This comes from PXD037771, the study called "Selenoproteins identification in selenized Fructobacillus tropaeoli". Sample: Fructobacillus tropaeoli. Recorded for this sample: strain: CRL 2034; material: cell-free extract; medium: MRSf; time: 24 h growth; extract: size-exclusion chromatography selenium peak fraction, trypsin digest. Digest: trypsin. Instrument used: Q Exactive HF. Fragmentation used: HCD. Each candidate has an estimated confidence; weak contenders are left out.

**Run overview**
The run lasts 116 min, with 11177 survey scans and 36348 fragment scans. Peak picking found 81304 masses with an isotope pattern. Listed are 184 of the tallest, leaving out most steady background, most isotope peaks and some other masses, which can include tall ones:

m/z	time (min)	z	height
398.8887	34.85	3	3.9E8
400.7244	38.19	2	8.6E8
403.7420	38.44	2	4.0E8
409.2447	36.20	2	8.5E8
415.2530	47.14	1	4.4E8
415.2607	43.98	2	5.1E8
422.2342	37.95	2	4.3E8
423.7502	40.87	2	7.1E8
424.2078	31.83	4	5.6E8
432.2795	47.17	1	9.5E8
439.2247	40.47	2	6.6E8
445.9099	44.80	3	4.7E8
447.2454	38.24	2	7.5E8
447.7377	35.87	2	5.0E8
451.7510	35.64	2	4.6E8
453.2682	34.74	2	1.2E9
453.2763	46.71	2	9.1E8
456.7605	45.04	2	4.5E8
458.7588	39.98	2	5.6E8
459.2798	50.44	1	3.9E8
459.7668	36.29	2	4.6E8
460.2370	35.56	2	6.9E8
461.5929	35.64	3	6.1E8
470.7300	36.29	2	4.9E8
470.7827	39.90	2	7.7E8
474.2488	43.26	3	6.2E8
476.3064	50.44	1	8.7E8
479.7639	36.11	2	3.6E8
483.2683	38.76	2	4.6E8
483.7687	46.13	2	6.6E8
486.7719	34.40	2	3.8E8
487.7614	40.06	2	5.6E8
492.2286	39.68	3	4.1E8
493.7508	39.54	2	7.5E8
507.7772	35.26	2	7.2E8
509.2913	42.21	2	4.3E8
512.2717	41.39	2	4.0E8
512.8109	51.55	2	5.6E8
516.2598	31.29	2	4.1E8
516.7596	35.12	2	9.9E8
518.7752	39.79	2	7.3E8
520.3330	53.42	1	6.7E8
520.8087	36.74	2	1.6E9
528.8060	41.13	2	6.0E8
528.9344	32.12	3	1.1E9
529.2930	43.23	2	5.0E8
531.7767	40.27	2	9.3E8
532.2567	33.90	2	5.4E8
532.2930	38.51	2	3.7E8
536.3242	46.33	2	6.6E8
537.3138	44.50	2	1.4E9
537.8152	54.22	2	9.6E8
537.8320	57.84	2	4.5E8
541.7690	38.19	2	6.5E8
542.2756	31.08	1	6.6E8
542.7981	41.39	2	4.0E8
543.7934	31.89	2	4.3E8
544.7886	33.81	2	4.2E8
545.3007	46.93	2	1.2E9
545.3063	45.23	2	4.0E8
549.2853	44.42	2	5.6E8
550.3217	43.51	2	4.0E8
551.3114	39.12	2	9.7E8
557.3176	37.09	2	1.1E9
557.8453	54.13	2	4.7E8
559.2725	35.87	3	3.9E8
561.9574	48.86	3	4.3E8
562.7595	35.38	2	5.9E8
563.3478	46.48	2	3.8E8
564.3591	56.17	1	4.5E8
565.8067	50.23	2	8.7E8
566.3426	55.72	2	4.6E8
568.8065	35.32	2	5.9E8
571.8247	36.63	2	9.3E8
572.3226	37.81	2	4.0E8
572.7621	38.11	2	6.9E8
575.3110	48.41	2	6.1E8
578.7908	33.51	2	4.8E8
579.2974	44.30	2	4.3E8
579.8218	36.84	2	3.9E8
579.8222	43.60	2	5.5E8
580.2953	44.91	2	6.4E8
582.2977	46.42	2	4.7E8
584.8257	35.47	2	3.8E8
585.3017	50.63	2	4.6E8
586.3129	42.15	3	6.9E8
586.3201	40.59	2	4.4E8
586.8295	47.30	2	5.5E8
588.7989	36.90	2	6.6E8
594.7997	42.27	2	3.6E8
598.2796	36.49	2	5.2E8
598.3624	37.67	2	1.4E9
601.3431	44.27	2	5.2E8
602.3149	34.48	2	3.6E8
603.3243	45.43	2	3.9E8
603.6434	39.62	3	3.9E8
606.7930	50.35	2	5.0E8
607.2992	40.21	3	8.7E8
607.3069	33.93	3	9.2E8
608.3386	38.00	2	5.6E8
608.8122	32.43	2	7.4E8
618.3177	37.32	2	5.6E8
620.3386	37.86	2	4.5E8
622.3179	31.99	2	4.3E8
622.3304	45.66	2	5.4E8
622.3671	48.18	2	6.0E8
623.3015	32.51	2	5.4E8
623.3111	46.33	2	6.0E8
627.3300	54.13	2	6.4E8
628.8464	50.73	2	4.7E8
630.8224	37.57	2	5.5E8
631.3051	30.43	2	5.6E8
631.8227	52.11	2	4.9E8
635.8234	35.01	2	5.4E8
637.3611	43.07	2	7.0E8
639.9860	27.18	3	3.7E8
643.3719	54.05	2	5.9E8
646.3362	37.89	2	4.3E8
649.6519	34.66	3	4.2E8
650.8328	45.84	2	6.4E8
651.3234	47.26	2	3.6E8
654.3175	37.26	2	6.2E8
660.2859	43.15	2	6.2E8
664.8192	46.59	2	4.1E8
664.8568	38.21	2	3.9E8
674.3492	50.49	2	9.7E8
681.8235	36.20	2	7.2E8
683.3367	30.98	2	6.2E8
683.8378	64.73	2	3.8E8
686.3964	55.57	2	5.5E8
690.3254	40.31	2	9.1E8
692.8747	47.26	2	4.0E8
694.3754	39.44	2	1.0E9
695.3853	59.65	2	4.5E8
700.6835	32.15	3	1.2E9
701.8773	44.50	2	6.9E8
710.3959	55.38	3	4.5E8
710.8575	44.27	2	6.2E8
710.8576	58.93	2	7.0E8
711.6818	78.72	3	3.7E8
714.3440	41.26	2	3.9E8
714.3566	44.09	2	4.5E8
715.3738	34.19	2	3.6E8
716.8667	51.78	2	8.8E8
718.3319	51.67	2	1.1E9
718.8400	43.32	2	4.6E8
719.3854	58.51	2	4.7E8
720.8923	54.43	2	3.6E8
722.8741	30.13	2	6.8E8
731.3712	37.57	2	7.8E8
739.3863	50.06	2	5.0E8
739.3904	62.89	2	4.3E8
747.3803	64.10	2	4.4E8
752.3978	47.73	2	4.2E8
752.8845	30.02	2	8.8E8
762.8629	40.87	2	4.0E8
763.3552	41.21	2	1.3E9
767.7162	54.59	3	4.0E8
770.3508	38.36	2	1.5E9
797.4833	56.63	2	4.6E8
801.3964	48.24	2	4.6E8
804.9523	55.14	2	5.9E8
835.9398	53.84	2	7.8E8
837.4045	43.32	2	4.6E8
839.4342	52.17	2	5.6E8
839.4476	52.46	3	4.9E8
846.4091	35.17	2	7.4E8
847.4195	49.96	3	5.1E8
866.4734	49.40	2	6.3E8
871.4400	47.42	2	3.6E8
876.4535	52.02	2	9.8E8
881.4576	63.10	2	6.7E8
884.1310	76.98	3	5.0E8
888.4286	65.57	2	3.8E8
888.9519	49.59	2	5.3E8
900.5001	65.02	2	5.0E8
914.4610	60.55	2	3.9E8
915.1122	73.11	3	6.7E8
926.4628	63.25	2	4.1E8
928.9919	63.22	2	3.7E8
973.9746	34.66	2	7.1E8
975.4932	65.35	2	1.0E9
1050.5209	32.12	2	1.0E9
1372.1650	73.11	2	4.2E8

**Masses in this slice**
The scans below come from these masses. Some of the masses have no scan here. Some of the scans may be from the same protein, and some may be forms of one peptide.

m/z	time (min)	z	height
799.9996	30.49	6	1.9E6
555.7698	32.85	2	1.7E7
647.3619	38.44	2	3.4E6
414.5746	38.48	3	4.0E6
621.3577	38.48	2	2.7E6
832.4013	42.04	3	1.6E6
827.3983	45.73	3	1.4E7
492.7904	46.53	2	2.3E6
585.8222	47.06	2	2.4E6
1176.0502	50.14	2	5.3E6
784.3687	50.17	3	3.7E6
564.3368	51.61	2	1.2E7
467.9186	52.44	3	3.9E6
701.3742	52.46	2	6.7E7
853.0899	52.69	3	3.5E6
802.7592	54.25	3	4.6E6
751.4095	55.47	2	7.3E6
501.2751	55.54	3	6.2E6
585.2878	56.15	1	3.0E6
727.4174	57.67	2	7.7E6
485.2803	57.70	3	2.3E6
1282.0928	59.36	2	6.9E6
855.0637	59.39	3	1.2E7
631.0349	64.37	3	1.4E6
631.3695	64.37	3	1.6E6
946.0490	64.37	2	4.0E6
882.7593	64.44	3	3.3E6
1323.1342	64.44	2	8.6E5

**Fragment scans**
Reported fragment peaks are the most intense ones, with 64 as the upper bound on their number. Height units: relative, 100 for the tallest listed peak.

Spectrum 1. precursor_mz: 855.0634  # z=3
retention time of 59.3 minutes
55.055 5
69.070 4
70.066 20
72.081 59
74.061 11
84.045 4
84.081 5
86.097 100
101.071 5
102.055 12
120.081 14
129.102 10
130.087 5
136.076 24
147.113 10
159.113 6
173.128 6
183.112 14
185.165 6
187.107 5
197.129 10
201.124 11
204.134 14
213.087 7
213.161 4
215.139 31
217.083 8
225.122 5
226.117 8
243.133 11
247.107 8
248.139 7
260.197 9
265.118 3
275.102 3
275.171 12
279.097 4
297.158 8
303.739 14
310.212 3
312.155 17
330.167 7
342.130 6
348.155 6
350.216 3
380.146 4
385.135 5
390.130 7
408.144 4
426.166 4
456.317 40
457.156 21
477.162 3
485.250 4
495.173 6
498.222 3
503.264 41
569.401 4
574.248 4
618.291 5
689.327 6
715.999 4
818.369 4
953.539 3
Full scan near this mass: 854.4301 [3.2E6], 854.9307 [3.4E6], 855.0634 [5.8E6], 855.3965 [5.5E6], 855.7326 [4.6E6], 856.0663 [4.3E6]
Peak annotations:
70.07: Imm-P
72.08: Imm-V
74.06: y1^2
84.05: Imm-E-18
84.08: Imm-K-17
86.10: Imm-L/I
102.06: a1
129.10: y1-18
130.09: y1-17
136.08: Imm-Y
147.11: y1
185.17: int(IV-28)
187.11: y2-17
204.13: y2
213.09: int(PD)
213.16: int(IV)
215.14: a2
225.12: b2-18
243.13: b2
247.11: int(TY-18)
265.12: int(TY)
275.17: y3
342.13: int(PDE)
457.16: int(PDED)
503.26: y5
618.29: y6
689.33: y7
818.37: y8
Top candidate: ELPDEDPETYTIVGSVEADPMAGK
Reliability: very likely, 90%
Protein: Transcription elongation factor GreA (greA, A0A3F3H8M5)

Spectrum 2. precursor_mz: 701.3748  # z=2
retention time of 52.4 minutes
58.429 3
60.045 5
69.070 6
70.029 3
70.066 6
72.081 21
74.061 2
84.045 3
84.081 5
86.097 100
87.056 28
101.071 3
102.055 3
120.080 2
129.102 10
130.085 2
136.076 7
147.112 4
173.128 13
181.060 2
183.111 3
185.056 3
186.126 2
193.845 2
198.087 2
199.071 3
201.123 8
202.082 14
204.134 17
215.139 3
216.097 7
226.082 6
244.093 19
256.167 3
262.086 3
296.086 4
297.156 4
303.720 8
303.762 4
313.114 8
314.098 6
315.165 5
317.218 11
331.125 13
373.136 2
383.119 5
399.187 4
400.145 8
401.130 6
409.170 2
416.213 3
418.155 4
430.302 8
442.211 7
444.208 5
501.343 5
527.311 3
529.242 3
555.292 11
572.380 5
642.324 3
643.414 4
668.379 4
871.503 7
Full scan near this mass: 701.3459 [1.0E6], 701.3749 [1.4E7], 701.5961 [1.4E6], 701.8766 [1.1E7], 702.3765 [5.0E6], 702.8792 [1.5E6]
Peak annotations:
60.05: Imm-S
70.07: Imm-P
84.05: Imm-E-18
84.08: Imm-K-17
86.10: Imm-L/I
87.06: Imm-N
102.06: Imm-E
129.10: y1-18
130.09: y1-17
147.11: y1
173.13: a2
183.11: b2-18
186.13: y2-18
201.12: b2
202.08: int(SN)
204.13: y2
216.10: int(NE-28)
226.08: int(NE-18)
244.09: int(NE)
256.17: int(AAL)
297.16: b3-18
313.11: int(SNE-18)
315.17: b3
317.22: y3
331.13: int(SNE)
416.21: a4
418.16: int(SNES)
430.30: y4
442.21: int(PMAAA)
444.21: b4
501.34: y5
555.29: int(PMAAAL)
572.38: y6
643.41: y7
871.50: y9
Top candidate: ISNESPMAAALLGK
Reliability: near certain, 99%
Protein: Transcription elongation factor GreA (greA, A0A3F3H8M5)

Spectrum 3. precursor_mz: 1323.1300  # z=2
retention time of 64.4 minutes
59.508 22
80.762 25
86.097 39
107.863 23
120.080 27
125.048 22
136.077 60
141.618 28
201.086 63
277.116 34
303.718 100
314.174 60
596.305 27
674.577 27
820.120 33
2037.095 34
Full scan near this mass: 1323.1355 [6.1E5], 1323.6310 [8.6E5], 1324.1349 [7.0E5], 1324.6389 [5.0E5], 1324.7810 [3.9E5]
Peak annotations: nothing assigned
Top candidate: none found

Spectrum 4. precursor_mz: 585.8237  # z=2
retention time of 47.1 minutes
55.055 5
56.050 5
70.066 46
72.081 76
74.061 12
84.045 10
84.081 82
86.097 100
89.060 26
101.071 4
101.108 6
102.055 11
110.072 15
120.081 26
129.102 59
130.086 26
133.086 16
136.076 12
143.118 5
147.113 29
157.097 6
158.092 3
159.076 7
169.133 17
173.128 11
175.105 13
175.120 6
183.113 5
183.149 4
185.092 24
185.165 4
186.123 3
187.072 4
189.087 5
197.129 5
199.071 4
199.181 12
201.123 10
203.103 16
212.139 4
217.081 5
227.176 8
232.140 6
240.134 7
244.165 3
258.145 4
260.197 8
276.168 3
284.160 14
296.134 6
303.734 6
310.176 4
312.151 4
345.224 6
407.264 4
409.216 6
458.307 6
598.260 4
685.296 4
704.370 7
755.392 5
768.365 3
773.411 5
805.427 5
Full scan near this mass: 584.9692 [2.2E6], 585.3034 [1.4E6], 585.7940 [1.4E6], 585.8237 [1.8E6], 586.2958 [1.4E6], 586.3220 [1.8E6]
Peak annotations:
74.06: Imm-T
84.05: Imm-E-18
84.08: Imm-K-17
86.10: Imm-L/I
101.11: a1
102.06: Imm-E
120.08: Imm-F
129.10: y1-18
130.09: y1-17
136.08: Imm-Y
147.11: y1
240.13: b2-18
258.15: b2
260.20: y2
407.26: y3
Top candidate: KEEYLTFLK
Reliability: long shot, 35%
Could also be: something else [likely, 65%]
Protein: Acetylornithine deacetylase/Succinyl-diaminopimelate desuccinylase or related deacylase (ArgE) (R53137_KAKDMLNK_01080, A0ABN9YUE8), if the peptide is right

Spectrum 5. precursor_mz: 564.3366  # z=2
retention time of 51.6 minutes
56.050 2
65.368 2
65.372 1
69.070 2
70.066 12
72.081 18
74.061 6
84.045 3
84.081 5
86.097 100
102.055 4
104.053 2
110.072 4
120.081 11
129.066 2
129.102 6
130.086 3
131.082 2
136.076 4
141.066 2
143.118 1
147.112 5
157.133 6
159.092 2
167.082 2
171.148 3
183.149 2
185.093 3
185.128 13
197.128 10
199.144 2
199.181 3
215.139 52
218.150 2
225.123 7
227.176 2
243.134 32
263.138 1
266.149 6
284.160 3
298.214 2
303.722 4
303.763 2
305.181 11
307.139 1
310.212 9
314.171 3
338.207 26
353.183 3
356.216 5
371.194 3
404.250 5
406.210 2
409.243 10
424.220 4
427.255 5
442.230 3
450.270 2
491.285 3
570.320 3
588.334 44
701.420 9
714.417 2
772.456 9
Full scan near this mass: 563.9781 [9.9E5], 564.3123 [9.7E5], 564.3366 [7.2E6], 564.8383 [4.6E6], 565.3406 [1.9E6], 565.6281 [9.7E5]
Peak annotations:
70.07: Imm-P
72.08: Imm-V
84.05: Imm-E-18
84.08: Imm-K-17
86.10: Imm-L/I
102.06: a1
129.10: y1-18
130.09: y1-17
147.11: y1
157.13: int(IA-28)
167.08: int(PS-18)
185.09: int(PS)
185.13: int(IA)
199.18: int(LI-28)
215.14: a2
218.15: y2
225.12: b2-18
227.18: int(LI)
243.13: b2
266.15: int(PSV-18)
284.16: int(PSV)
298.21: int(LIA)
305.18: y3
338.21: b3-18
356.22: b3
371.19: int(PSVS)
404.25: y4
409.24: b4-18
427.26: b4
442.23: int(PSVSA)
491.29: y5
570.32: y6-18
588.33: y6
701.42: y7
772.46: y8
Top candidate: ELIALPSVSAK
Reliability: near certain, 99%
Protein: Acetylornithine deacetylase/Succinyl-diaminopimelate desuccinylase or related deacylase (ArgE) (R53137_KAKDMLNK_01080, A0ABN9YUE8)

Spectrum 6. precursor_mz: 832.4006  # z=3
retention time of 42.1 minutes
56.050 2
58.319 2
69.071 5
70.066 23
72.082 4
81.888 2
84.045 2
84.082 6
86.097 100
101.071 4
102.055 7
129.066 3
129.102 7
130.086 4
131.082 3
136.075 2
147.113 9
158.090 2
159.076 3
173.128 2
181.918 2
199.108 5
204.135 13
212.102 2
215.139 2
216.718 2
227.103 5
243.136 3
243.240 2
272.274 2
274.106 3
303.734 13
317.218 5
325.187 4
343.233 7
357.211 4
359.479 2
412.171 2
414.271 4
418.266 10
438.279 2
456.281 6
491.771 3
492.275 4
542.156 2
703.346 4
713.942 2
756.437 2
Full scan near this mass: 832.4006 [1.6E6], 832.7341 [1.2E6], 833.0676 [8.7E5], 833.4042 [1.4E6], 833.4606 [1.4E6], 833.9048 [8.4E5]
Peak annotations:
72.08: Imm-V
84.05: Imm-E-18
84.08: Imm-K-17
86.10: Imm-L/I
102.06: Imm-E
129.10: y1-18
130.09: y1-17
131.08: int(SA-28)
147.11: y1
159.08: int(SA)
204.14: y2
215.14: int(TL)
243.14: int(IE)
317.22: y3
418.27: y4
703.35: b6
Top candidate: KM(+15.99)IENAEIISADNSDSDEVTLGK
Reliability: toss-up, 60%
Could also be: something else [toss-up, 40%]
Protein: Transcription elongation factor GreA (greA, A0A3F3H8M5), if the peptide is right

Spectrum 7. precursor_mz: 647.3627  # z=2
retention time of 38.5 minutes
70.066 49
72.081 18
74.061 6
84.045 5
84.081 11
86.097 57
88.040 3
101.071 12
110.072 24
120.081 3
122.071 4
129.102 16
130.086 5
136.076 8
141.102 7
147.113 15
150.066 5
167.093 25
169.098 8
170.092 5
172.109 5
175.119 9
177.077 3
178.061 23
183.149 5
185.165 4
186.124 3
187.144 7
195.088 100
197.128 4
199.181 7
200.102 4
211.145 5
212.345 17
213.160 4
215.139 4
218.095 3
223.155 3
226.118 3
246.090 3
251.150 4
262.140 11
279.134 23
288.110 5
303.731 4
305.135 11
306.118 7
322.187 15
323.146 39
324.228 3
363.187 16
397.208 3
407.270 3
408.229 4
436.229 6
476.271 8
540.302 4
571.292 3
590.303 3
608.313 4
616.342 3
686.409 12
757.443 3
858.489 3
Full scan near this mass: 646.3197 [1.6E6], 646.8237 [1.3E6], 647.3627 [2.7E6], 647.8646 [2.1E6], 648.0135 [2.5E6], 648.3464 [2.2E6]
Peak annotations:
70.07: Imm-P
74.06: Imm-T
84.05: Imm-Q-17
84.08: Imm-K-17
86.10: Imm-L/I
88.04: Imm-D
101.07: Imm-Q
110.07: Imm-H
129.10: y1-18
130.09: y1-17
141.10: int(AP-28)
147.11: y1
167.09: a2
169.10: int(AP)
177.08: b2-18
183.15: int(PL-28)
187.14: int(IT-28)
195.09: b2
197.13: int(IT-18)
211.15: int(PL)
215.14: int(IT)
262.14: y2
305.14: b3-18
306.12: b3-17
323.15: b3
324.23: int(PLL)
363.19: y3
436.23: b4
476.27: y4
540.30: int(PLLTD)
590.30: b6-18
608.31: b6
686.41: y6
757.44: y7
858.49: y8
Top candidate: GHQITAPLLTDK
Reliability: near certain, 99%
Protein: Acetylornithine deacetylase/Succinyl-diaminopimelate desuccinylase or related deacylase (ArgE) (R53137_KAKDMLNK_01080, A0ABN9YUE8)

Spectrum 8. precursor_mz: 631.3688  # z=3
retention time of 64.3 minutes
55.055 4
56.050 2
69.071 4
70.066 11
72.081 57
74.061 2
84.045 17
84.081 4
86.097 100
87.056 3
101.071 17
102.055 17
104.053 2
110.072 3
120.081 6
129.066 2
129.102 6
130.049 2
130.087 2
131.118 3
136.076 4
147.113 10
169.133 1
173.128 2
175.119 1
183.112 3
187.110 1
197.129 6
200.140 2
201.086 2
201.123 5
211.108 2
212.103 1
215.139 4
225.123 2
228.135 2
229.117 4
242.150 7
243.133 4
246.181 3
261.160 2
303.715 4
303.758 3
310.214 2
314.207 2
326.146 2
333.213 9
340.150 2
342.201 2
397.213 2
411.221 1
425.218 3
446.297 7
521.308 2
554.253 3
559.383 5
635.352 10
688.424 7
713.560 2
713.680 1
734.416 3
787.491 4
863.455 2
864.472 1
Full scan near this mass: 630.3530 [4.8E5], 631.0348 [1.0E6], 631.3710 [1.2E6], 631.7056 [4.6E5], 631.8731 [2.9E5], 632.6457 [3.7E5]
Peak annotations:
70.07: Imm-P
72.08: Imm-V
74.06: y1^2
84.05: Imm-E-18
84.08: Imm-K-17
86.10: Imm-L/I
87.06: Imm-N
101.07: Imm-Q
102.06: Imm-E
129.10: y1-18
130.09: y1-17
147.11: y1
169.13: a2
173.13: int(LS-28)
183.11: int(LS-18)
187.11: int(SV)
197.13: b2
200.14: int(QV-28)
201.12: int(LS)
211.11: int(VE-18)
212.10: int(PN)
215.14: y4-17^2
225.12: int(EI-18)
228.14: int(QV)
229.12: int(VE)
242.15: int(IQ)
243.13: int(EI)
246.18: y2
310.21: b3
314.21: int(ILS)
326.15: int(PNN)
333.21: y3
342.20: int(VEI)
425.22: int(PNNV)
446.30: y4
521.31: b5
554.25: int(PNNVE)
559.38: y5
635.35: b6
688.42: y6
734.42: b7
787.49: y7
863.46: b8
Top candidate: VPLPNNVEIQVEILSVK as its M+1 isotope
Reliability: near certain, 99%
Protein: Transcription elongation factor GreA (greA, A0A3F3H8M5)

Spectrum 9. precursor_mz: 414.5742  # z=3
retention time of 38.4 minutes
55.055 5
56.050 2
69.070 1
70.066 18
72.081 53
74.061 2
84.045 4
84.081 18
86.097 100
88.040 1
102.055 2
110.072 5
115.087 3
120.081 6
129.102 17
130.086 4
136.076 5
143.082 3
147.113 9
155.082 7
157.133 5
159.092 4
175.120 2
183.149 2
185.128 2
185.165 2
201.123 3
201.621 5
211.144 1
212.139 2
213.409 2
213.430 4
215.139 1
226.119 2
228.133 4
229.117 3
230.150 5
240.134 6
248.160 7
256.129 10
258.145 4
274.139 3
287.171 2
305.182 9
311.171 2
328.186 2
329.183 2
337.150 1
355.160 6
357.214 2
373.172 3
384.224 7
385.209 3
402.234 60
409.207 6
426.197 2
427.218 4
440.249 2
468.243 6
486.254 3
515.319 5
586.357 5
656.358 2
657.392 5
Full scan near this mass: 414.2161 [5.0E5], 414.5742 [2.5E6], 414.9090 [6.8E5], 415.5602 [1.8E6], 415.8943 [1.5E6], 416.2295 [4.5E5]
Peak annotations:
70.07: Imm-P
72.08: Imm-V
74.06: y1^2
84.05: Imm-E-18
84.08: Imm-K-17
86.10: Imm-L/I
88.04: Imm-D
102.06: a1
115.09: int(AA-28)
129.10: y1-18
130.09: y1-17
143.08: int(AA)
147.11: y1
155.08: int(PG)
157.13: int(AL-28)
183.15: int(LP-28)
185.13: int(AL)
201.12: int(DL-28)
201.62: y4^2
211.14: int(LP)
229.12: int(DL)
230.15: a2
240.13: b2-18
248.16: y2
256.13: int(PGT)
258.15: b2
287.17: y3-18
305.18: y3
328.19: int(DLV)
355.16: b3-18
357.21: int(KDL)
373.17: b3
384.22: y4-18
385.21: y4-17
402.23: y4
468.24: b4-18
486.25: b4
515.32: y5
586.36: y6
656.36: b6
657.39: y7
Top candidate: EKDLVAALPGTK
Reliability: near certain, 99%
Protein: Acetylornithine deacetylase/Succinyl-diaminopimelate desuccinylase or related deacylase (ArgE) (R53137_KAKDMLNK_01080, A0ABN9YUE8)

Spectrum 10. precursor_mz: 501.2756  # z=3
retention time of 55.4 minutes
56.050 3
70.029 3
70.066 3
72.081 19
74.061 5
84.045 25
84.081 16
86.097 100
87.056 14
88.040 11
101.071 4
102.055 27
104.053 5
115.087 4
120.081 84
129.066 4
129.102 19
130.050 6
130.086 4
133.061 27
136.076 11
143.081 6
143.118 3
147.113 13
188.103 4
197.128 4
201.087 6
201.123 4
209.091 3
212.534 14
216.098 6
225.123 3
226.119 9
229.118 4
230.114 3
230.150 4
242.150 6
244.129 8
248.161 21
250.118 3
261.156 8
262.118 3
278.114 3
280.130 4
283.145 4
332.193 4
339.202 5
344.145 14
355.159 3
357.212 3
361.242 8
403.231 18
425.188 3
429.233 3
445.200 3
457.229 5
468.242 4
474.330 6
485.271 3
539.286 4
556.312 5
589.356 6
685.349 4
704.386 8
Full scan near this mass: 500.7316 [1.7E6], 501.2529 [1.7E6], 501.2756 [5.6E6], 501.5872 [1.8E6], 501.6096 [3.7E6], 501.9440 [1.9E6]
Peak annotations:
74.06: y1^2
84.05: Imm-E-18
84.08: Imm-K-17
86.10: Imm-L/I
88.04: a1
101.07: Imm-Q
102.06: Imm-E
129.10: y1-18
130.09: y1-17
147.11: y1
226.12: b2-18
230.15: y2-18
244.13: b2
248.16: y2
339.20: b3-18
344.15: int(LDD)
357.21: b3
361.24: y3
457.23: b8^2
468.24: b4-17
474.33: y4
485.27: b4
539.29: b5-17
556.31: b5
589.36: y5
685.35: b6
704.39: y6
Top candidate: DKLQAELDDLITK
Reliability: near certain, 99%
Protein: Transcription elongation factor GreA (greA, A0A3F3H8M5)

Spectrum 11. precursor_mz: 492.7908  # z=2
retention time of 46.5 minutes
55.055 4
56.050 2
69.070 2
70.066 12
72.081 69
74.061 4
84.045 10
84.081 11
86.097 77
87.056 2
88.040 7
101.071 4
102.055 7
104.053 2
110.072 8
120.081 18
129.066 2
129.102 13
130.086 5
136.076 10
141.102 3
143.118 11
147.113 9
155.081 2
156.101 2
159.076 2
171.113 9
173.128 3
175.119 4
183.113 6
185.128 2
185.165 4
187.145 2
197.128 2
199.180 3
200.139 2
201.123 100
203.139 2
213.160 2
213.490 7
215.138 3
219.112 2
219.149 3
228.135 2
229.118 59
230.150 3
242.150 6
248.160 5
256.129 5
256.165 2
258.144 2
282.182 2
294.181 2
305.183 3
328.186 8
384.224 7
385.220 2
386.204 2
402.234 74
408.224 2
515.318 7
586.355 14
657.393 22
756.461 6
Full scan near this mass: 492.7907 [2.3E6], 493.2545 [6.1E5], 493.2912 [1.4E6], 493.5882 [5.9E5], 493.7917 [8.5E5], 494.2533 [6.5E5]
Against scan 9, the neutral mass is about 257.13 Da lighter. Recurring here: that scan's y1, y2, y3, y4, y5, y6 and y7. Shifted by that mass: that scan's b4 to 229.12 (b2 here).
Peak annotations:
70.07: Imm-P
72.08: Imm-V
74.06: Imm-T
84.08: Imm-K-17
86.10: Imm-L/I
88.04: a1
129.10: y1-18
130.09: y1-17
143.12: int(VA-28)
147.11: y1
155.08: int(PG)
159.08: int(GT)
171.11: int(VA)
185.13: int(AL)
185.17: int(LV-28)
201.12: a2
213.16: int(LV)
229.12: b2
230.15: y2-18
242.15: int(VAA)
248.16: y2
256.13: int(PGT)
256.17: int(AAL)
282.18: int(ALP)
305.18: y3
328.19: b3
384.22: y4-18
402.23: y4
515.32: y5
586.36: y6
657.39: y7
756.46: y8
Top candidate: DLVAALPGTK
Reliability: near certain, 99%
Protein: Acetylornithine deacetylase/Succinyl-diaminopimelate desuccinylase or related deacylase (ArgE) (R53137_KAKDMLNK_01080, A0ABN9YUE8)

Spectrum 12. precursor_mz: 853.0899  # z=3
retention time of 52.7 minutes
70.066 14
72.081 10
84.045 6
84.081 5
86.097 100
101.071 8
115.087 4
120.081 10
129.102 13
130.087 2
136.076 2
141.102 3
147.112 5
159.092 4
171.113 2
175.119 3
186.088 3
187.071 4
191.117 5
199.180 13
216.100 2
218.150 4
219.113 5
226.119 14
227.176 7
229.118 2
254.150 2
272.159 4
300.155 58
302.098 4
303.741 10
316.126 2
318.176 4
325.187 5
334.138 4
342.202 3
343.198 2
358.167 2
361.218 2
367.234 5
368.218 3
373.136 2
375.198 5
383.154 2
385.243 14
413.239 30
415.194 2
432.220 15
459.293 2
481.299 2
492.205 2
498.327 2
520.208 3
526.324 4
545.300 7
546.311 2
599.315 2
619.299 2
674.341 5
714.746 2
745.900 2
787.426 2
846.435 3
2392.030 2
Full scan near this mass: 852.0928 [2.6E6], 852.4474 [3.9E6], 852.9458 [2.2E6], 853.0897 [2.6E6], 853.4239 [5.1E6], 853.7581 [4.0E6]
Peak annotations:
84.05: Imm-E-18
84.08: Imm-K-17
86.10: Imm-L/I
101.07: Imm-Q
129.10: y1-18
130.09: y1-17
147.11: y1
159.09: Imm-W
171.11: int(LG)
186.09: int(QG)
187.07: b2
199.18: int(LI-28)
227.18: int(LI)
229.12: int(DL)
272.16: a3
300.16: b3
316.13: int(WE)
318.18: y3
342.20: int(DLI)
358.17: y4-17
375.20: y4
385.24: a4
413.24: b4
415.19: y5-17
432.22: y5
498.33: a5
526.32: b5
545.30: y6
674.34: y7
787.43: y8
Top candidate: ADLIIWESGNKDDQGQIELGGGNK
Reliability: very likely, 90%
Protein: Acetylornithine deacetylase/Succinyl-diaminopimelate desuccinylase or related deacylase (ArgE) (R53137_KAKDMLNK_01080, A0ABN9YUE8)
Probably co-isolated: FADGEVQINIEESVR, charge 2, m/z 853.42; its peaks: y1 175.12, b2 219.11, b3 334.14, y3 361.22, y5 619.30, y7 846.44

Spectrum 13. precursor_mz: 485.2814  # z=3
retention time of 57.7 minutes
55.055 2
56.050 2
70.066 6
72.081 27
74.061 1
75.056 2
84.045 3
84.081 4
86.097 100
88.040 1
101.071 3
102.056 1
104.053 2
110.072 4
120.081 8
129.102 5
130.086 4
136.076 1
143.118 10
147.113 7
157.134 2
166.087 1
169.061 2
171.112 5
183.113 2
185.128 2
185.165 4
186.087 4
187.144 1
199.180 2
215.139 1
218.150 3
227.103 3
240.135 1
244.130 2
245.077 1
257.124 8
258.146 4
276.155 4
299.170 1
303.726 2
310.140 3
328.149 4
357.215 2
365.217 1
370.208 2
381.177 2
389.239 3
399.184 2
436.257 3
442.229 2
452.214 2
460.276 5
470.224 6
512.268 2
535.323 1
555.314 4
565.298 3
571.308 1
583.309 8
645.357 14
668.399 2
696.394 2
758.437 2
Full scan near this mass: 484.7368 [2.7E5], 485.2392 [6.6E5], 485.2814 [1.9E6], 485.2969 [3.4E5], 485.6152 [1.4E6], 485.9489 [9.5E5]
Peak annotations:
70.07: Imm-P
74.06: y1^2
84.05: Imm-E-18
84.08: Imm-K-17
86.10: Imm-L/I
101.07: Imm-Q
102.06: Imm-E
129.10: y1-18
130.09: y1-17
143.12: int(LG-28)
147.11: y1
157.13: int(AL-28)
171.11: int(LG)
185.13: int(AL)
186.09: int(GQ)
227.10: int(PE)
244.13: int(TAA)
257.12: int(GQA)
258.15: y2-18
276.16: y2
299.17: int(LGQ)
310.14: int(PET-18)
328.15: int(PET)
357.22: int(TAAL)
370.21: int(LGQA)
389.24: y3
399.18: int(PETA)
442.23: int(QALE)
460.28: y4
470.22: int(PETAA)
512.27: b5
555.31: a6
565.30: b6-18
571.31: y5-17
583.31: b6
645.36: y6
668.40: a7
696.39: b7
758.44: y7
Top candidate: LPETAALLGQALEK
Reliability: near certain, 99%
Protein: Acetylornithine deacetylase/Succinyl-diaminopimelate desuccinylase or related deacylase (ArgE) (R53137_KAKDMLNK_01080, A0ABN9YUE8)

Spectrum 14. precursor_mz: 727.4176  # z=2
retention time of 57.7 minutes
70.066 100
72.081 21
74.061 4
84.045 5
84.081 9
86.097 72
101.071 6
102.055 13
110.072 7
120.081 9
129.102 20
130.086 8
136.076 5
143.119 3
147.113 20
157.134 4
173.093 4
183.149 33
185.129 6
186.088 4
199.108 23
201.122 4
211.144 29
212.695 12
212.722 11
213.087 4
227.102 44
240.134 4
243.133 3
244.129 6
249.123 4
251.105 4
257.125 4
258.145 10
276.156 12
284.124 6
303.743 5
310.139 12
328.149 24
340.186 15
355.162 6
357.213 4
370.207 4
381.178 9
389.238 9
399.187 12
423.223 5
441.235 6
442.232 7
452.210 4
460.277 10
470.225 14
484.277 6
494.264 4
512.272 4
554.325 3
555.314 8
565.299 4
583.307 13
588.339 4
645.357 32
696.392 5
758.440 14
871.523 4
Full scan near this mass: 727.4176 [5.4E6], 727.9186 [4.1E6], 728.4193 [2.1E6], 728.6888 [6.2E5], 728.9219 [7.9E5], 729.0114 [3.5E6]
Same neutral mass as scan 13, at another charge and at about the same time. Shared peaks include scan 13's b6, b7, y1, y2, y3, y4, y6 and y7.
Peak annotations:
70.07: Imm-P
74.06: Imm-T
84.05: Imm-E-18
84.08: Imm-K-17
86.10: Imm-L/I
101.07: Imm-Q
102.06: Imm-E
129.10: y1-18
130.09: y1-17
147.11: y1
157.13: int(AL-28)
173.09: int(TA)
183.15: a2
185.13: int(AL)
186.09: int(GQ)
199.11: int(PE-28)
211.14: b2
227.10: int(PE)
243.13: int(LE)
244.13: int(TAA)
257.13: int(GQA)
258.15: y2-18
276.16: y2
310.14: int(PET-18)
328.15: int(PET)
340.19: b3
357.21: int(TAAL)
370.21: int(LGQA)
389.24: y3
399.19: int(PETA)
423.22: b4-18
441.24: b4
442.23: int(QALE)
460.28: y4
470.23: int(PETAA)
484.28: a5
494.26: b5-18
512.27: b5
555.31: a6
565.30: b6-18
583.31: b6
588.34: y5
645.36: y6
696.39: b7
758.44: y7
871.52: y8
Top candidate: LPETAALLGQALEK
Reliability: near certain, 99%
Protein: Acetylornithine deacetylase/Succinyl-diaminopimelate desuccinylase or related deacylase (ArgE) (R53137_KAKDMLNK_01080, A0ABN9YUE8)

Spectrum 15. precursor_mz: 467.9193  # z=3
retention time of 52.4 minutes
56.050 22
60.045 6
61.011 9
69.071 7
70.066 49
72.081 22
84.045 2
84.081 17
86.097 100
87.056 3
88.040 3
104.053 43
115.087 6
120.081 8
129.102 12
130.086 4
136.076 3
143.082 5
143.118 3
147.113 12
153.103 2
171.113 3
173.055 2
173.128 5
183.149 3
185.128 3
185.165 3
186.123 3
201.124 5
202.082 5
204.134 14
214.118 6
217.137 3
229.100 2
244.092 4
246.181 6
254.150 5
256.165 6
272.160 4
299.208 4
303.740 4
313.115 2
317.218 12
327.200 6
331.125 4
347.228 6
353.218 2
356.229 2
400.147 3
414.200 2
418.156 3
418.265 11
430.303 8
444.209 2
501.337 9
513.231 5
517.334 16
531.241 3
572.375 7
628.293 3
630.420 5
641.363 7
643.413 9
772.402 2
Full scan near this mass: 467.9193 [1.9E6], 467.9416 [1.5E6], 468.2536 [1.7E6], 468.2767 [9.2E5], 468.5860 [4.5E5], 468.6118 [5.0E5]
The same neutral mass as scan 2, in a different charge state and at about the same time. Shared peaks include that scan's b4, y1, y2, y3, y4, y5, y6 and y7.
Peak annotations:
60.05: Imm-S
70.07: Imm-P
84.05: Imm-E-18
84.08: Imm-K-17
86.10: Imm-L/I
87.06: Imm-N
104.05: Imm-M
115.09: int(AA-28)
129.10: y1-18
130.09: y1-17
143.08: int(AA)
143.12: int(LG-28)
147.11: y1
171.11: int(LG)
173.13: a2
185.13: int(AL)
186.12: y2-18
201.12: b2
202.08: int(SN)
204.13: y2
214.12: int(AAA)
229.10: int(PM)
244.09: int(NE)
256.17: int(AAL)
313.12: int(SNE-18)
317.22: y3
327.20: int(AAAL)
331.13: int(SNE)
418.16: int(SNES)
430.30: y4
444.21: b4
501.34: y5
513.23: b5-18
531.24: b5
572.38: y6
628.29: b6
643.41: y7
Top candidate: ISNESPMAAALLGK
Reliability: near certain, 99%
Protein: Transcription elongation factor GreA (greA, A0A3F3H8M5)
Probably co-isolated: KVAGIGDMIVATVK, charge 3, m/z 467.94; its peaks: y2 246.18, b3 299.21, y3 347.23, b4 356.23, y4 418.27, y5 517.33, y6 630.42, b7 641.36, b8 772.40

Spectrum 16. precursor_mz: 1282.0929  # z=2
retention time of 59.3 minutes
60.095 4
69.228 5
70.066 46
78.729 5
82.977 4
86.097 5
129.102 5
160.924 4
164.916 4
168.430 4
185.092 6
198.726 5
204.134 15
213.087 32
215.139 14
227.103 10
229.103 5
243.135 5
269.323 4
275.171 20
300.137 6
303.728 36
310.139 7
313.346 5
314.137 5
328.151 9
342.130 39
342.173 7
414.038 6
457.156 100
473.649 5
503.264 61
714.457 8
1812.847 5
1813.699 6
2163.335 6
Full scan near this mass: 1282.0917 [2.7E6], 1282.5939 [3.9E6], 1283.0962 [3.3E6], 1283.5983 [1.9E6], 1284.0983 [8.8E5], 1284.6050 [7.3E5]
Same neutral mass as scan 1, in a different charge state and at about the same time. Recurring here: scan 1's b2, y2, y3 and y5.
Peak annotations:
70.07: Imm-P
86.10: Imm-L/I
129.10: y1-18
204.13: y2
215.14: a2
243.14: b2
275.17: y3
300.14: int(PMA)
310.14: int(PET-18)
328.15: int(PET)
342.13: int(PDE)
457.16: int(PDED)
503.26: y5
Top candidate: ELPDEDPETYTIVGSVEADPMAGK
Reliability: toss-up, 60%
Could also be: something else [toss-up, 40%]
Protein: Transcription elongation factor GreA (greA, A0A3F3H8M5), if the peptide is right

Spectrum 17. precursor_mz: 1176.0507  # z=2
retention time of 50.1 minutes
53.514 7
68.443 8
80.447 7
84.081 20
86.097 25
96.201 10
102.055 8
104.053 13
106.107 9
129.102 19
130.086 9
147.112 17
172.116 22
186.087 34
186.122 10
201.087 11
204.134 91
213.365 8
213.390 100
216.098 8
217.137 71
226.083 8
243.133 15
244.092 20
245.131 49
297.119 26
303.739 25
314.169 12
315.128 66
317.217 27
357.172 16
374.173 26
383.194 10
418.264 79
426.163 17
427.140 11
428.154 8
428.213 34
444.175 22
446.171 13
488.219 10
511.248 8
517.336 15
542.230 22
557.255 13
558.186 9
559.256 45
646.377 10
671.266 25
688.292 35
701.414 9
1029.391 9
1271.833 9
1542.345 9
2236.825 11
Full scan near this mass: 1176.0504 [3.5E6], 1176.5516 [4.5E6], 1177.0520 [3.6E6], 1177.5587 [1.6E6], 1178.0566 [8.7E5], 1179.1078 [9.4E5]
Peak annotations:
84.08: Imm-K-17
86.10: Imm-L/I
102.06: Imm-E
104.05: Imm-M
129.10: y1-18
130.09: y1-17
147.11: y1
186.09: int(NA)
186.12: y2-18
201.09: int(AE)
204.13: y2
216.10: int(EN-28)
217.14: a2
226.08: int(EN-18)
243.13: int(IE)
244.09: int(EN)
245.13: b2
297.12: int(ENA-18)
314.17: int(AEI)
315.13: int(ENA)
317.22: y3
374.17: b3
418.26: y4
428.21: int(IENA)
488.22: b4
517.34: y5
542.23: b5-17
559.26: b5
646.38: y6
671.27: b6-17
688.29: b6
Top candidate: MIENAEIISADNSDSDEVTLGK
Reliability: near certain, 99%
Protein: Transcription elongation factor GreA (greA, A0A3F3H8M5)

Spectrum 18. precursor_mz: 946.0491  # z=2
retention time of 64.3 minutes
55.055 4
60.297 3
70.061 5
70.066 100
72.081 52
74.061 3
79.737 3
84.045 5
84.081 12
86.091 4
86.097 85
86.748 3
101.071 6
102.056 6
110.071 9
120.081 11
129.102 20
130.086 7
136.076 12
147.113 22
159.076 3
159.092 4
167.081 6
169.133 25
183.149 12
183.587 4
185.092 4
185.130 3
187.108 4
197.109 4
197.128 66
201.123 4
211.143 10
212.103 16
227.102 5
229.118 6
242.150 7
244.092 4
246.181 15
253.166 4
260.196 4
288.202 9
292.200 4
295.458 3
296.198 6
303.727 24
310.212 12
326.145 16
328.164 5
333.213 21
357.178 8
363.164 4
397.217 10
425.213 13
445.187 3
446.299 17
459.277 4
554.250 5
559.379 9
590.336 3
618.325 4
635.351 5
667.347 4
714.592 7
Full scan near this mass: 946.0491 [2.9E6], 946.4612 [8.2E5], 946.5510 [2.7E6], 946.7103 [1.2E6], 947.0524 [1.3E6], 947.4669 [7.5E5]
Peak annotations:
70.07: Imm-P
72.08: Imm-V
84.05: Imm-E-18
84.08: Imm-K-17
86.10: Imm-L/I
101.07: Imm-Q
102.06: Imm-E
129.10: y1-18
130.09: y1-17
147.11: y1
169.13: a2
183.15: int(PL-28)
187.11: int(SV)
197.13: b2
201.12: int(LS)
211.14: int(PL)
212.10: int(PN)
229.12: int(VE)
242.15: int(IQ)
246.18: y2
292.20: b3-18
310.21: b3
326.15: int(PNN)
328.16: int(NNV)
333.21: y3
357.18: int(QVE)
425.21: int(PNNV)
446.30: y4
559.38: y5
618.33: b6-17
635.35: b6
Top candidate: VPLPNNVEIQVEILSVK
Reliability: near certain, 99%
Protein: Transcription elongation factor GreA (greA, A0A3F3H8M5)

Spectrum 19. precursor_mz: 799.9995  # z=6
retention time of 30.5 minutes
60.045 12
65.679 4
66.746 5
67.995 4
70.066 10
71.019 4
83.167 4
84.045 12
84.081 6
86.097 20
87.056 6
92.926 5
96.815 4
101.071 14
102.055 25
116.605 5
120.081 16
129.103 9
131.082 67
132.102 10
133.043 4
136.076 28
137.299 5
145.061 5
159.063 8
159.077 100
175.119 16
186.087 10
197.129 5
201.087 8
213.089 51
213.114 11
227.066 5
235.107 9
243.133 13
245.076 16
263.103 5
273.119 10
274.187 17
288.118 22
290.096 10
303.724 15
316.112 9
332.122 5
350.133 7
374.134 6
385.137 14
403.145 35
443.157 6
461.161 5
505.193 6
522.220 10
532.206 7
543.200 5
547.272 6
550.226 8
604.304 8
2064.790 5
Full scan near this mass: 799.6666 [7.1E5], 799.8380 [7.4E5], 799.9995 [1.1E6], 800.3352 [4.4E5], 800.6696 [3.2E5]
Peak annotations: nothing assigned
Top candidate: not identified

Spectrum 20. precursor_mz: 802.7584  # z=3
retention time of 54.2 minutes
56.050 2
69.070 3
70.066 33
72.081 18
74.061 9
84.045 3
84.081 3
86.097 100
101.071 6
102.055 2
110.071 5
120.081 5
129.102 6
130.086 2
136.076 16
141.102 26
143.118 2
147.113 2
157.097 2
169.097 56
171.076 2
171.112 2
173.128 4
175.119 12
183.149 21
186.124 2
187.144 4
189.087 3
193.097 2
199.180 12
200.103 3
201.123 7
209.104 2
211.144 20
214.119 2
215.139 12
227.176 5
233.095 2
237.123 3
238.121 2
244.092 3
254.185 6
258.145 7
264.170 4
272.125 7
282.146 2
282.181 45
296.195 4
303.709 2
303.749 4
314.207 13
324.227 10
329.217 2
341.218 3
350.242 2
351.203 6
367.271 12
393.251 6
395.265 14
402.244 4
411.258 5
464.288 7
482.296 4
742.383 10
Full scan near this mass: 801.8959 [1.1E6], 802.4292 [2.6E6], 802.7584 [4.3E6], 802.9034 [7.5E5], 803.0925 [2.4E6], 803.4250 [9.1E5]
Peak annotations:
70.07: Imm-P
72.08: Imm-V
84.05: Imm-E-18
86.10: Imm-L/I
101.07: Imm-Q
102.06: Imm-E
110.07: Imm-H
129.10: int(GV-28)
136.08: Imm-Y
141.10: a2
143.12: int(LG-28)
157.10: int(GV)
169.10: b2
171.11: int(LG)
173.13: int(IS-28)
175.12: y1
183.15: int(PI-28)
199.18: int(II-28)
201.12: int(IS)
209.10: int(HA)
211.14: int(PI)
214.12: int(GVG)
227.18: int(II)
244.09: int(NE)
254.19: a3
258.15: int(SLG)
264.17: b3-18
282.18: b3
296.20: int(IIS-18)
314.21: int(IIS)
324.23: int(PII)
367.27: a4
395.27: b4
402.24: y3
411.26: int(PIIS)
464.29: b5-18
482.30: b5
742.38: y6
Top candidate: APIISLGVGYQGALDHAPNENIR as its M+1 isotope
Reliability: likely, 70%
Could also be: something else [long shot, 30%]
Protein: Acetylornithine deacetylase/Succinyl-diaminopimelate desuccinylase or related deacylase (ArgE) (R53137_KAKDMLNK_01080, A0ABN9YUE8), if the peptide is right

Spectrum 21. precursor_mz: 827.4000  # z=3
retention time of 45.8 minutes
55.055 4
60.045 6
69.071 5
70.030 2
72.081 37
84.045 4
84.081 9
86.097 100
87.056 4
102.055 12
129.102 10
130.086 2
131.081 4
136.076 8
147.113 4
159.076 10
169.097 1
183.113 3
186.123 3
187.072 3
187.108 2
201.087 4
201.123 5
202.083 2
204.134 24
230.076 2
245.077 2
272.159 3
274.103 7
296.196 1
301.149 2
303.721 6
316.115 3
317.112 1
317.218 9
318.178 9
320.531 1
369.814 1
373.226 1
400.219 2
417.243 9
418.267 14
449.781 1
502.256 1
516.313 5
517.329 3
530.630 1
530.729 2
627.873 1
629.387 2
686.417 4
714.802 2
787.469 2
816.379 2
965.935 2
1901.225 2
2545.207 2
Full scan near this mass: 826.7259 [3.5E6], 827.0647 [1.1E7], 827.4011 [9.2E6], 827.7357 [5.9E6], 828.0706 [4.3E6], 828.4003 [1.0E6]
Peak annotations:
60.05: Imm-S
72.08: Imm-V
84.05: Imm-E-18
84.08: Imm-K-17
86.10: Imm-L/I
87.06: Imm-N
102.06: Imm-E
129.10: y1-18
130.09: y1-17
131.08: int(SA-28)
147.11: y1
159.08: int(SA)
186.12: y2-18
187.07: int(AD)
187.11: y2-17
201.09: int(AE)
201.12: y4-17^2
202.08: int(NS)
204.13: y2
230.08: int(DN)
245.08: int(DE)
272.16: int(ISA)
274.10: int(SAD)
317.22: y3
373.23: b3
418.27: y4
517.33: y5
Top candidate: KMIENAEIISADNSDSDEVTLGK as its M+1 isotope
Reliability: very likely, 85%
Could also be: something else [long shot, 15%]
Protein: Transcription elongation factor GreA (greA, A0A3F3H8M5)

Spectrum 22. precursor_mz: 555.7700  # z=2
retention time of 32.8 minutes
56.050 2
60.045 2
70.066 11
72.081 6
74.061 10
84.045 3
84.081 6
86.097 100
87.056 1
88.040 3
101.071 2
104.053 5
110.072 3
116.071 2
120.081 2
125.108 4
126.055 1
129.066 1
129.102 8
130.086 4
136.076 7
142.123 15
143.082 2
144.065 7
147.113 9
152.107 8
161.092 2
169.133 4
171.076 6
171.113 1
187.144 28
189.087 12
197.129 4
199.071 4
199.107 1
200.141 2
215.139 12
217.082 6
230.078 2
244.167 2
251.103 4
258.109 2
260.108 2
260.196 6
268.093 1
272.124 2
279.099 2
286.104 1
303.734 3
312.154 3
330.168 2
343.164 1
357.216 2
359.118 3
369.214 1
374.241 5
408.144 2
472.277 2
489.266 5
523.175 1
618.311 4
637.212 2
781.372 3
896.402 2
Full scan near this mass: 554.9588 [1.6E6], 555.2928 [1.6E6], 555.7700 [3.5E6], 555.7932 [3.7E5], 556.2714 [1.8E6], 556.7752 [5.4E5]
Peak annotations:
74.06: Imm-T
84.05: Imm-E-18
84.08: Imm-K-17
86.10: Imm-L/I
87.06: Imm-N
88.04: Imm-D
129.10: y1-18
130.09: y1-17
136.08: Imm-Y
147.11: y1
187.14: a2
189.09: int(TD-28)
197.13: b2-18
199.07: int(TD-18)
215.14: b2
217.08: int(TD)
230.08: int(DN)
251.10: int(DY-28)
260.20: y2
279.10: int(DY)
312.15: b3-18
330.17: b3
343.16: int(DNI)
357.22: y3-17
359.12: int(EDN)
374.24: y3
408.14: int(DYE)
489.27: y4
618.31: y5
781.37: y6
896.40: y7
Top candidate: LTDYEDNIK
Reliability: near certain, 99%
Protein: Acetylornithine deacetylase/Succinyl-diaminopimelate desuccinylase or related deacylase (ArgE) (R53137_KAKDMLNK_01080, A0ABN9YUE8)

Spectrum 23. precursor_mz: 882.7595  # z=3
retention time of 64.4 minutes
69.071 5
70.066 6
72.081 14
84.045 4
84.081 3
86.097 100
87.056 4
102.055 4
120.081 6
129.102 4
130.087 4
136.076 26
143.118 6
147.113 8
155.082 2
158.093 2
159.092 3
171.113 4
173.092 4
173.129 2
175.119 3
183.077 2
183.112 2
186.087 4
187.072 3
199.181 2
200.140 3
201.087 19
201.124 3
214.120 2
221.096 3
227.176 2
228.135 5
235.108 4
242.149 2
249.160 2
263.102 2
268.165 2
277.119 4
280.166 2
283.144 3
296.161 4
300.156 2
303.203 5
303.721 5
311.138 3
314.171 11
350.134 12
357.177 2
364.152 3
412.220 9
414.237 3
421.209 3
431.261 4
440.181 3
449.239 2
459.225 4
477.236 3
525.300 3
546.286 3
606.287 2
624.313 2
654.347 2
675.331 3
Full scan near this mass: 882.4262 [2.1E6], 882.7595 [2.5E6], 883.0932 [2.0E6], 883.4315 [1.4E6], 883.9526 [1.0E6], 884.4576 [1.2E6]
Peak annotations:
70.07: Imm-P
72.08: Imm-V
84.05: Imm-E-18
84.08: Imm-K-17
86.10: Imm-L/I
87.06: Imm-N
102.06: a1
120.08: Imm-F
129.10: y1-18
130.09: y1-17
136.08: Imm-Y
143.12: int(GI-28)
147.11: y1
158.09: int(QG-28)
171.11: int(GI)
173.09: a2
173.13: int(SI-28)
183.08: b2-18
183.11: int(SI-18)
186.09: int(QG)
187.07: int(EG)
200.14: int(IN-28)
201.09: b2
201.12: int(SI)
228.14: int(IN)
277.12: int(FE)
283.14: int(YF-28)
296.16: b3-18
300.16: int(IEG)
303.20: y3
311.14: int(YF)
314.17: b3
350.13: int(GYE)
357.18: int(NIE)
412.22: int(PSIN)
414.24: y4-17
431.26: y4
440.18: int(YFE)
449.24: a4
459.23: b4-18
477.24: b4
525.30: int(PSINI)
546.29: y5
606.29: b5-18
654.35: int(PSINIE)
675.33: y6
Top candidate: EALYFEPSINIEGISSGYEDQGVK as its M+1 isotope
Reliability: very likely, 90%
Protein: Acetylornithine deacetylase/Succinyl-diaminopimelate desuccinylase or related deacylase (ArgE) (R53137_KAKDMLNK_01080, A0ABN9YUE8)

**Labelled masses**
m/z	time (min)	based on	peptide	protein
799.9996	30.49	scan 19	unknown	-
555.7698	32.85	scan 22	LTDYEDNIK	Acetylornithine deacetylase/Succinyl-diaminopimelate desuccinylase or related deacylase (ArgE) (A0ABN9YUE8)
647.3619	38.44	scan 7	GHQITAPLLTDK	Acetylornithine deacetylase/Succinyl-diaminopimelate desuccinylase or related deacylase (ArgE) (A0ABN9YUE8)
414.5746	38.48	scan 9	EKDLVAALPGTK	Acetylornithine deacetylase/Succinyl-diaminopimelate desuccinylase or related deacylase (ArgE) (A0ABN9YUE8)
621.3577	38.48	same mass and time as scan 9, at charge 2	EKDLVAALPGTK	Acetylornithine deacetylase/Succinyl-diaminopimelate desuccinylase or related deacylase (ArgE) (A0ABN9YUE8)
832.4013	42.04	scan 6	KM(+15.99)IENAEIISADNSDSDEVTLGK (uncertain)	greA, if the peptide is right
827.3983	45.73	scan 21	KMIENAEIISADNSDSDEVTLGK as its M+1 isotope	greA
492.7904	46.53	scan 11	DLVAALPGTK	Acetylornithine deacetylase/Succinyl-diaminopimelate desuccinylase or related deacylase (ArgE) (A0ABN9YUE8)
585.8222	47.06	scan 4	KEEYLTFLK (only a guess)	Acetylornithine deacetylase/Succinyl-diaminopimelate desuccinylase or related deacylase (ArgE) (A0ABN9YUE8), if the peptide is right
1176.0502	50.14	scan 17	MIENAEIISADNSDSDEVTLGK	greA
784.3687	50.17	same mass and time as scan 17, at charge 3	MIENAEIISADNSDSDEVTLGK	greA
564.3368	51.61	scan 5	ELIALPSVSAK	Acetylornithine deacetylase/Succinyl-diaminopimelate desuccinylase or related deacylase (ArgE) (A0ABN9YUE8)
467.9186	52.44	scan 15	ISNESPMAAALLGK	greA
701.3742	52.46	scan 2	ISNESPMAAALLGK	greA
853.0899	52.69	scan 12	ADLIIWESGNKDDQGQIELGGGNK	Acetylornithine deacetylase/Succinyl-diaminopimelate desuccinylase or related deacylase (ArgE) (A0ABN9YUE8)
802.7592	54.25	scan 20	APIISLGVGYQGALDHAPNENIR as its M+1 isotope (uncertain)	Acetylornithine deacetylase/Succinyl-diaminopimelate desuccinylase or related deacylase (ArgE) (A0ABN9YUE8), if the peptide is right
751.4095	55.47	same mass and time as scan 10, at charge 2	DKLQAELDDLITK	greA
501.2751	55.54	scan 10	DKLQAELDDLITK	greA
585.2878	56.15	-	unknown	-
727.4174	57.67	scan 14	LPETAALLGQALEK	Acetylornithine deacetylase/Succinyl-diaminopimelate desuccinylase or related deacylase (ArgE) (A0ABN9YUE8)
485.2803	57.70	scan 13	LPETAALLGQALEK	Acetylornithine deacetylase/Succinyl-diaminopimelate desuccinylase or related deacylase (ArgE) (A0ABN9YUE8)
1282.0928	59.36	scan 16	ELPDEDPETYTIVGSVEADPMAGK (uncertain)	greA, if the peptide is right
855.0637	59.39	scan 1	ELPDEDPETYTIVGSVEADPMAGK	greA
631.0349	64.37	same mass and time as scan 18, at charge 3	VPLPNNVEIQVEILSVK	greA
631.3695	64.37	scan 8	VPLPNNVEIQVEILSVK as its M+1 isotope	greA
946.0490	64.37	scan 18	VPLPNNVEIQVEILSVK	greA
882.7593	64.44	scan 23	EALYFEPSINIEGISSGYEDQGVK as its M+1 isotope	Acetylornithine deacetylase/Succinyl-diaminopimelate desuccinylase or related deacylase (ArgE) (A0ABN9YUE8)
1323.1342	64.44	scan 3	unknown	-

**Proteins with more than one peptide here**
- Scans 1, 2, 8, 10, 15, 17, 18 and 21: 6 peptides of Transcription elongation factor GreA (greA, A0A3F3H8M5). These scans cover residues 15-27, 70-92, 98-135 and 143-159 of its 163 residues. Scans 6 and 16 may belong here too.
- Scans 5, 7, 9, 11, 12, 13, 14, 22 and 23: 8 peptides of Acetylornithine deacetylase/Succinyl-diaminopimelate desuccinylase or related deacylase (ArgE) (R53137_KAKDMLNK_01080, A0ABN9YUE8). These scans cover residues 14-24, 28-41, 163-186, 248-259, 265-276, 283-306 and 425-433 of its 445 residues. Scans 4 and 20 may belong here too.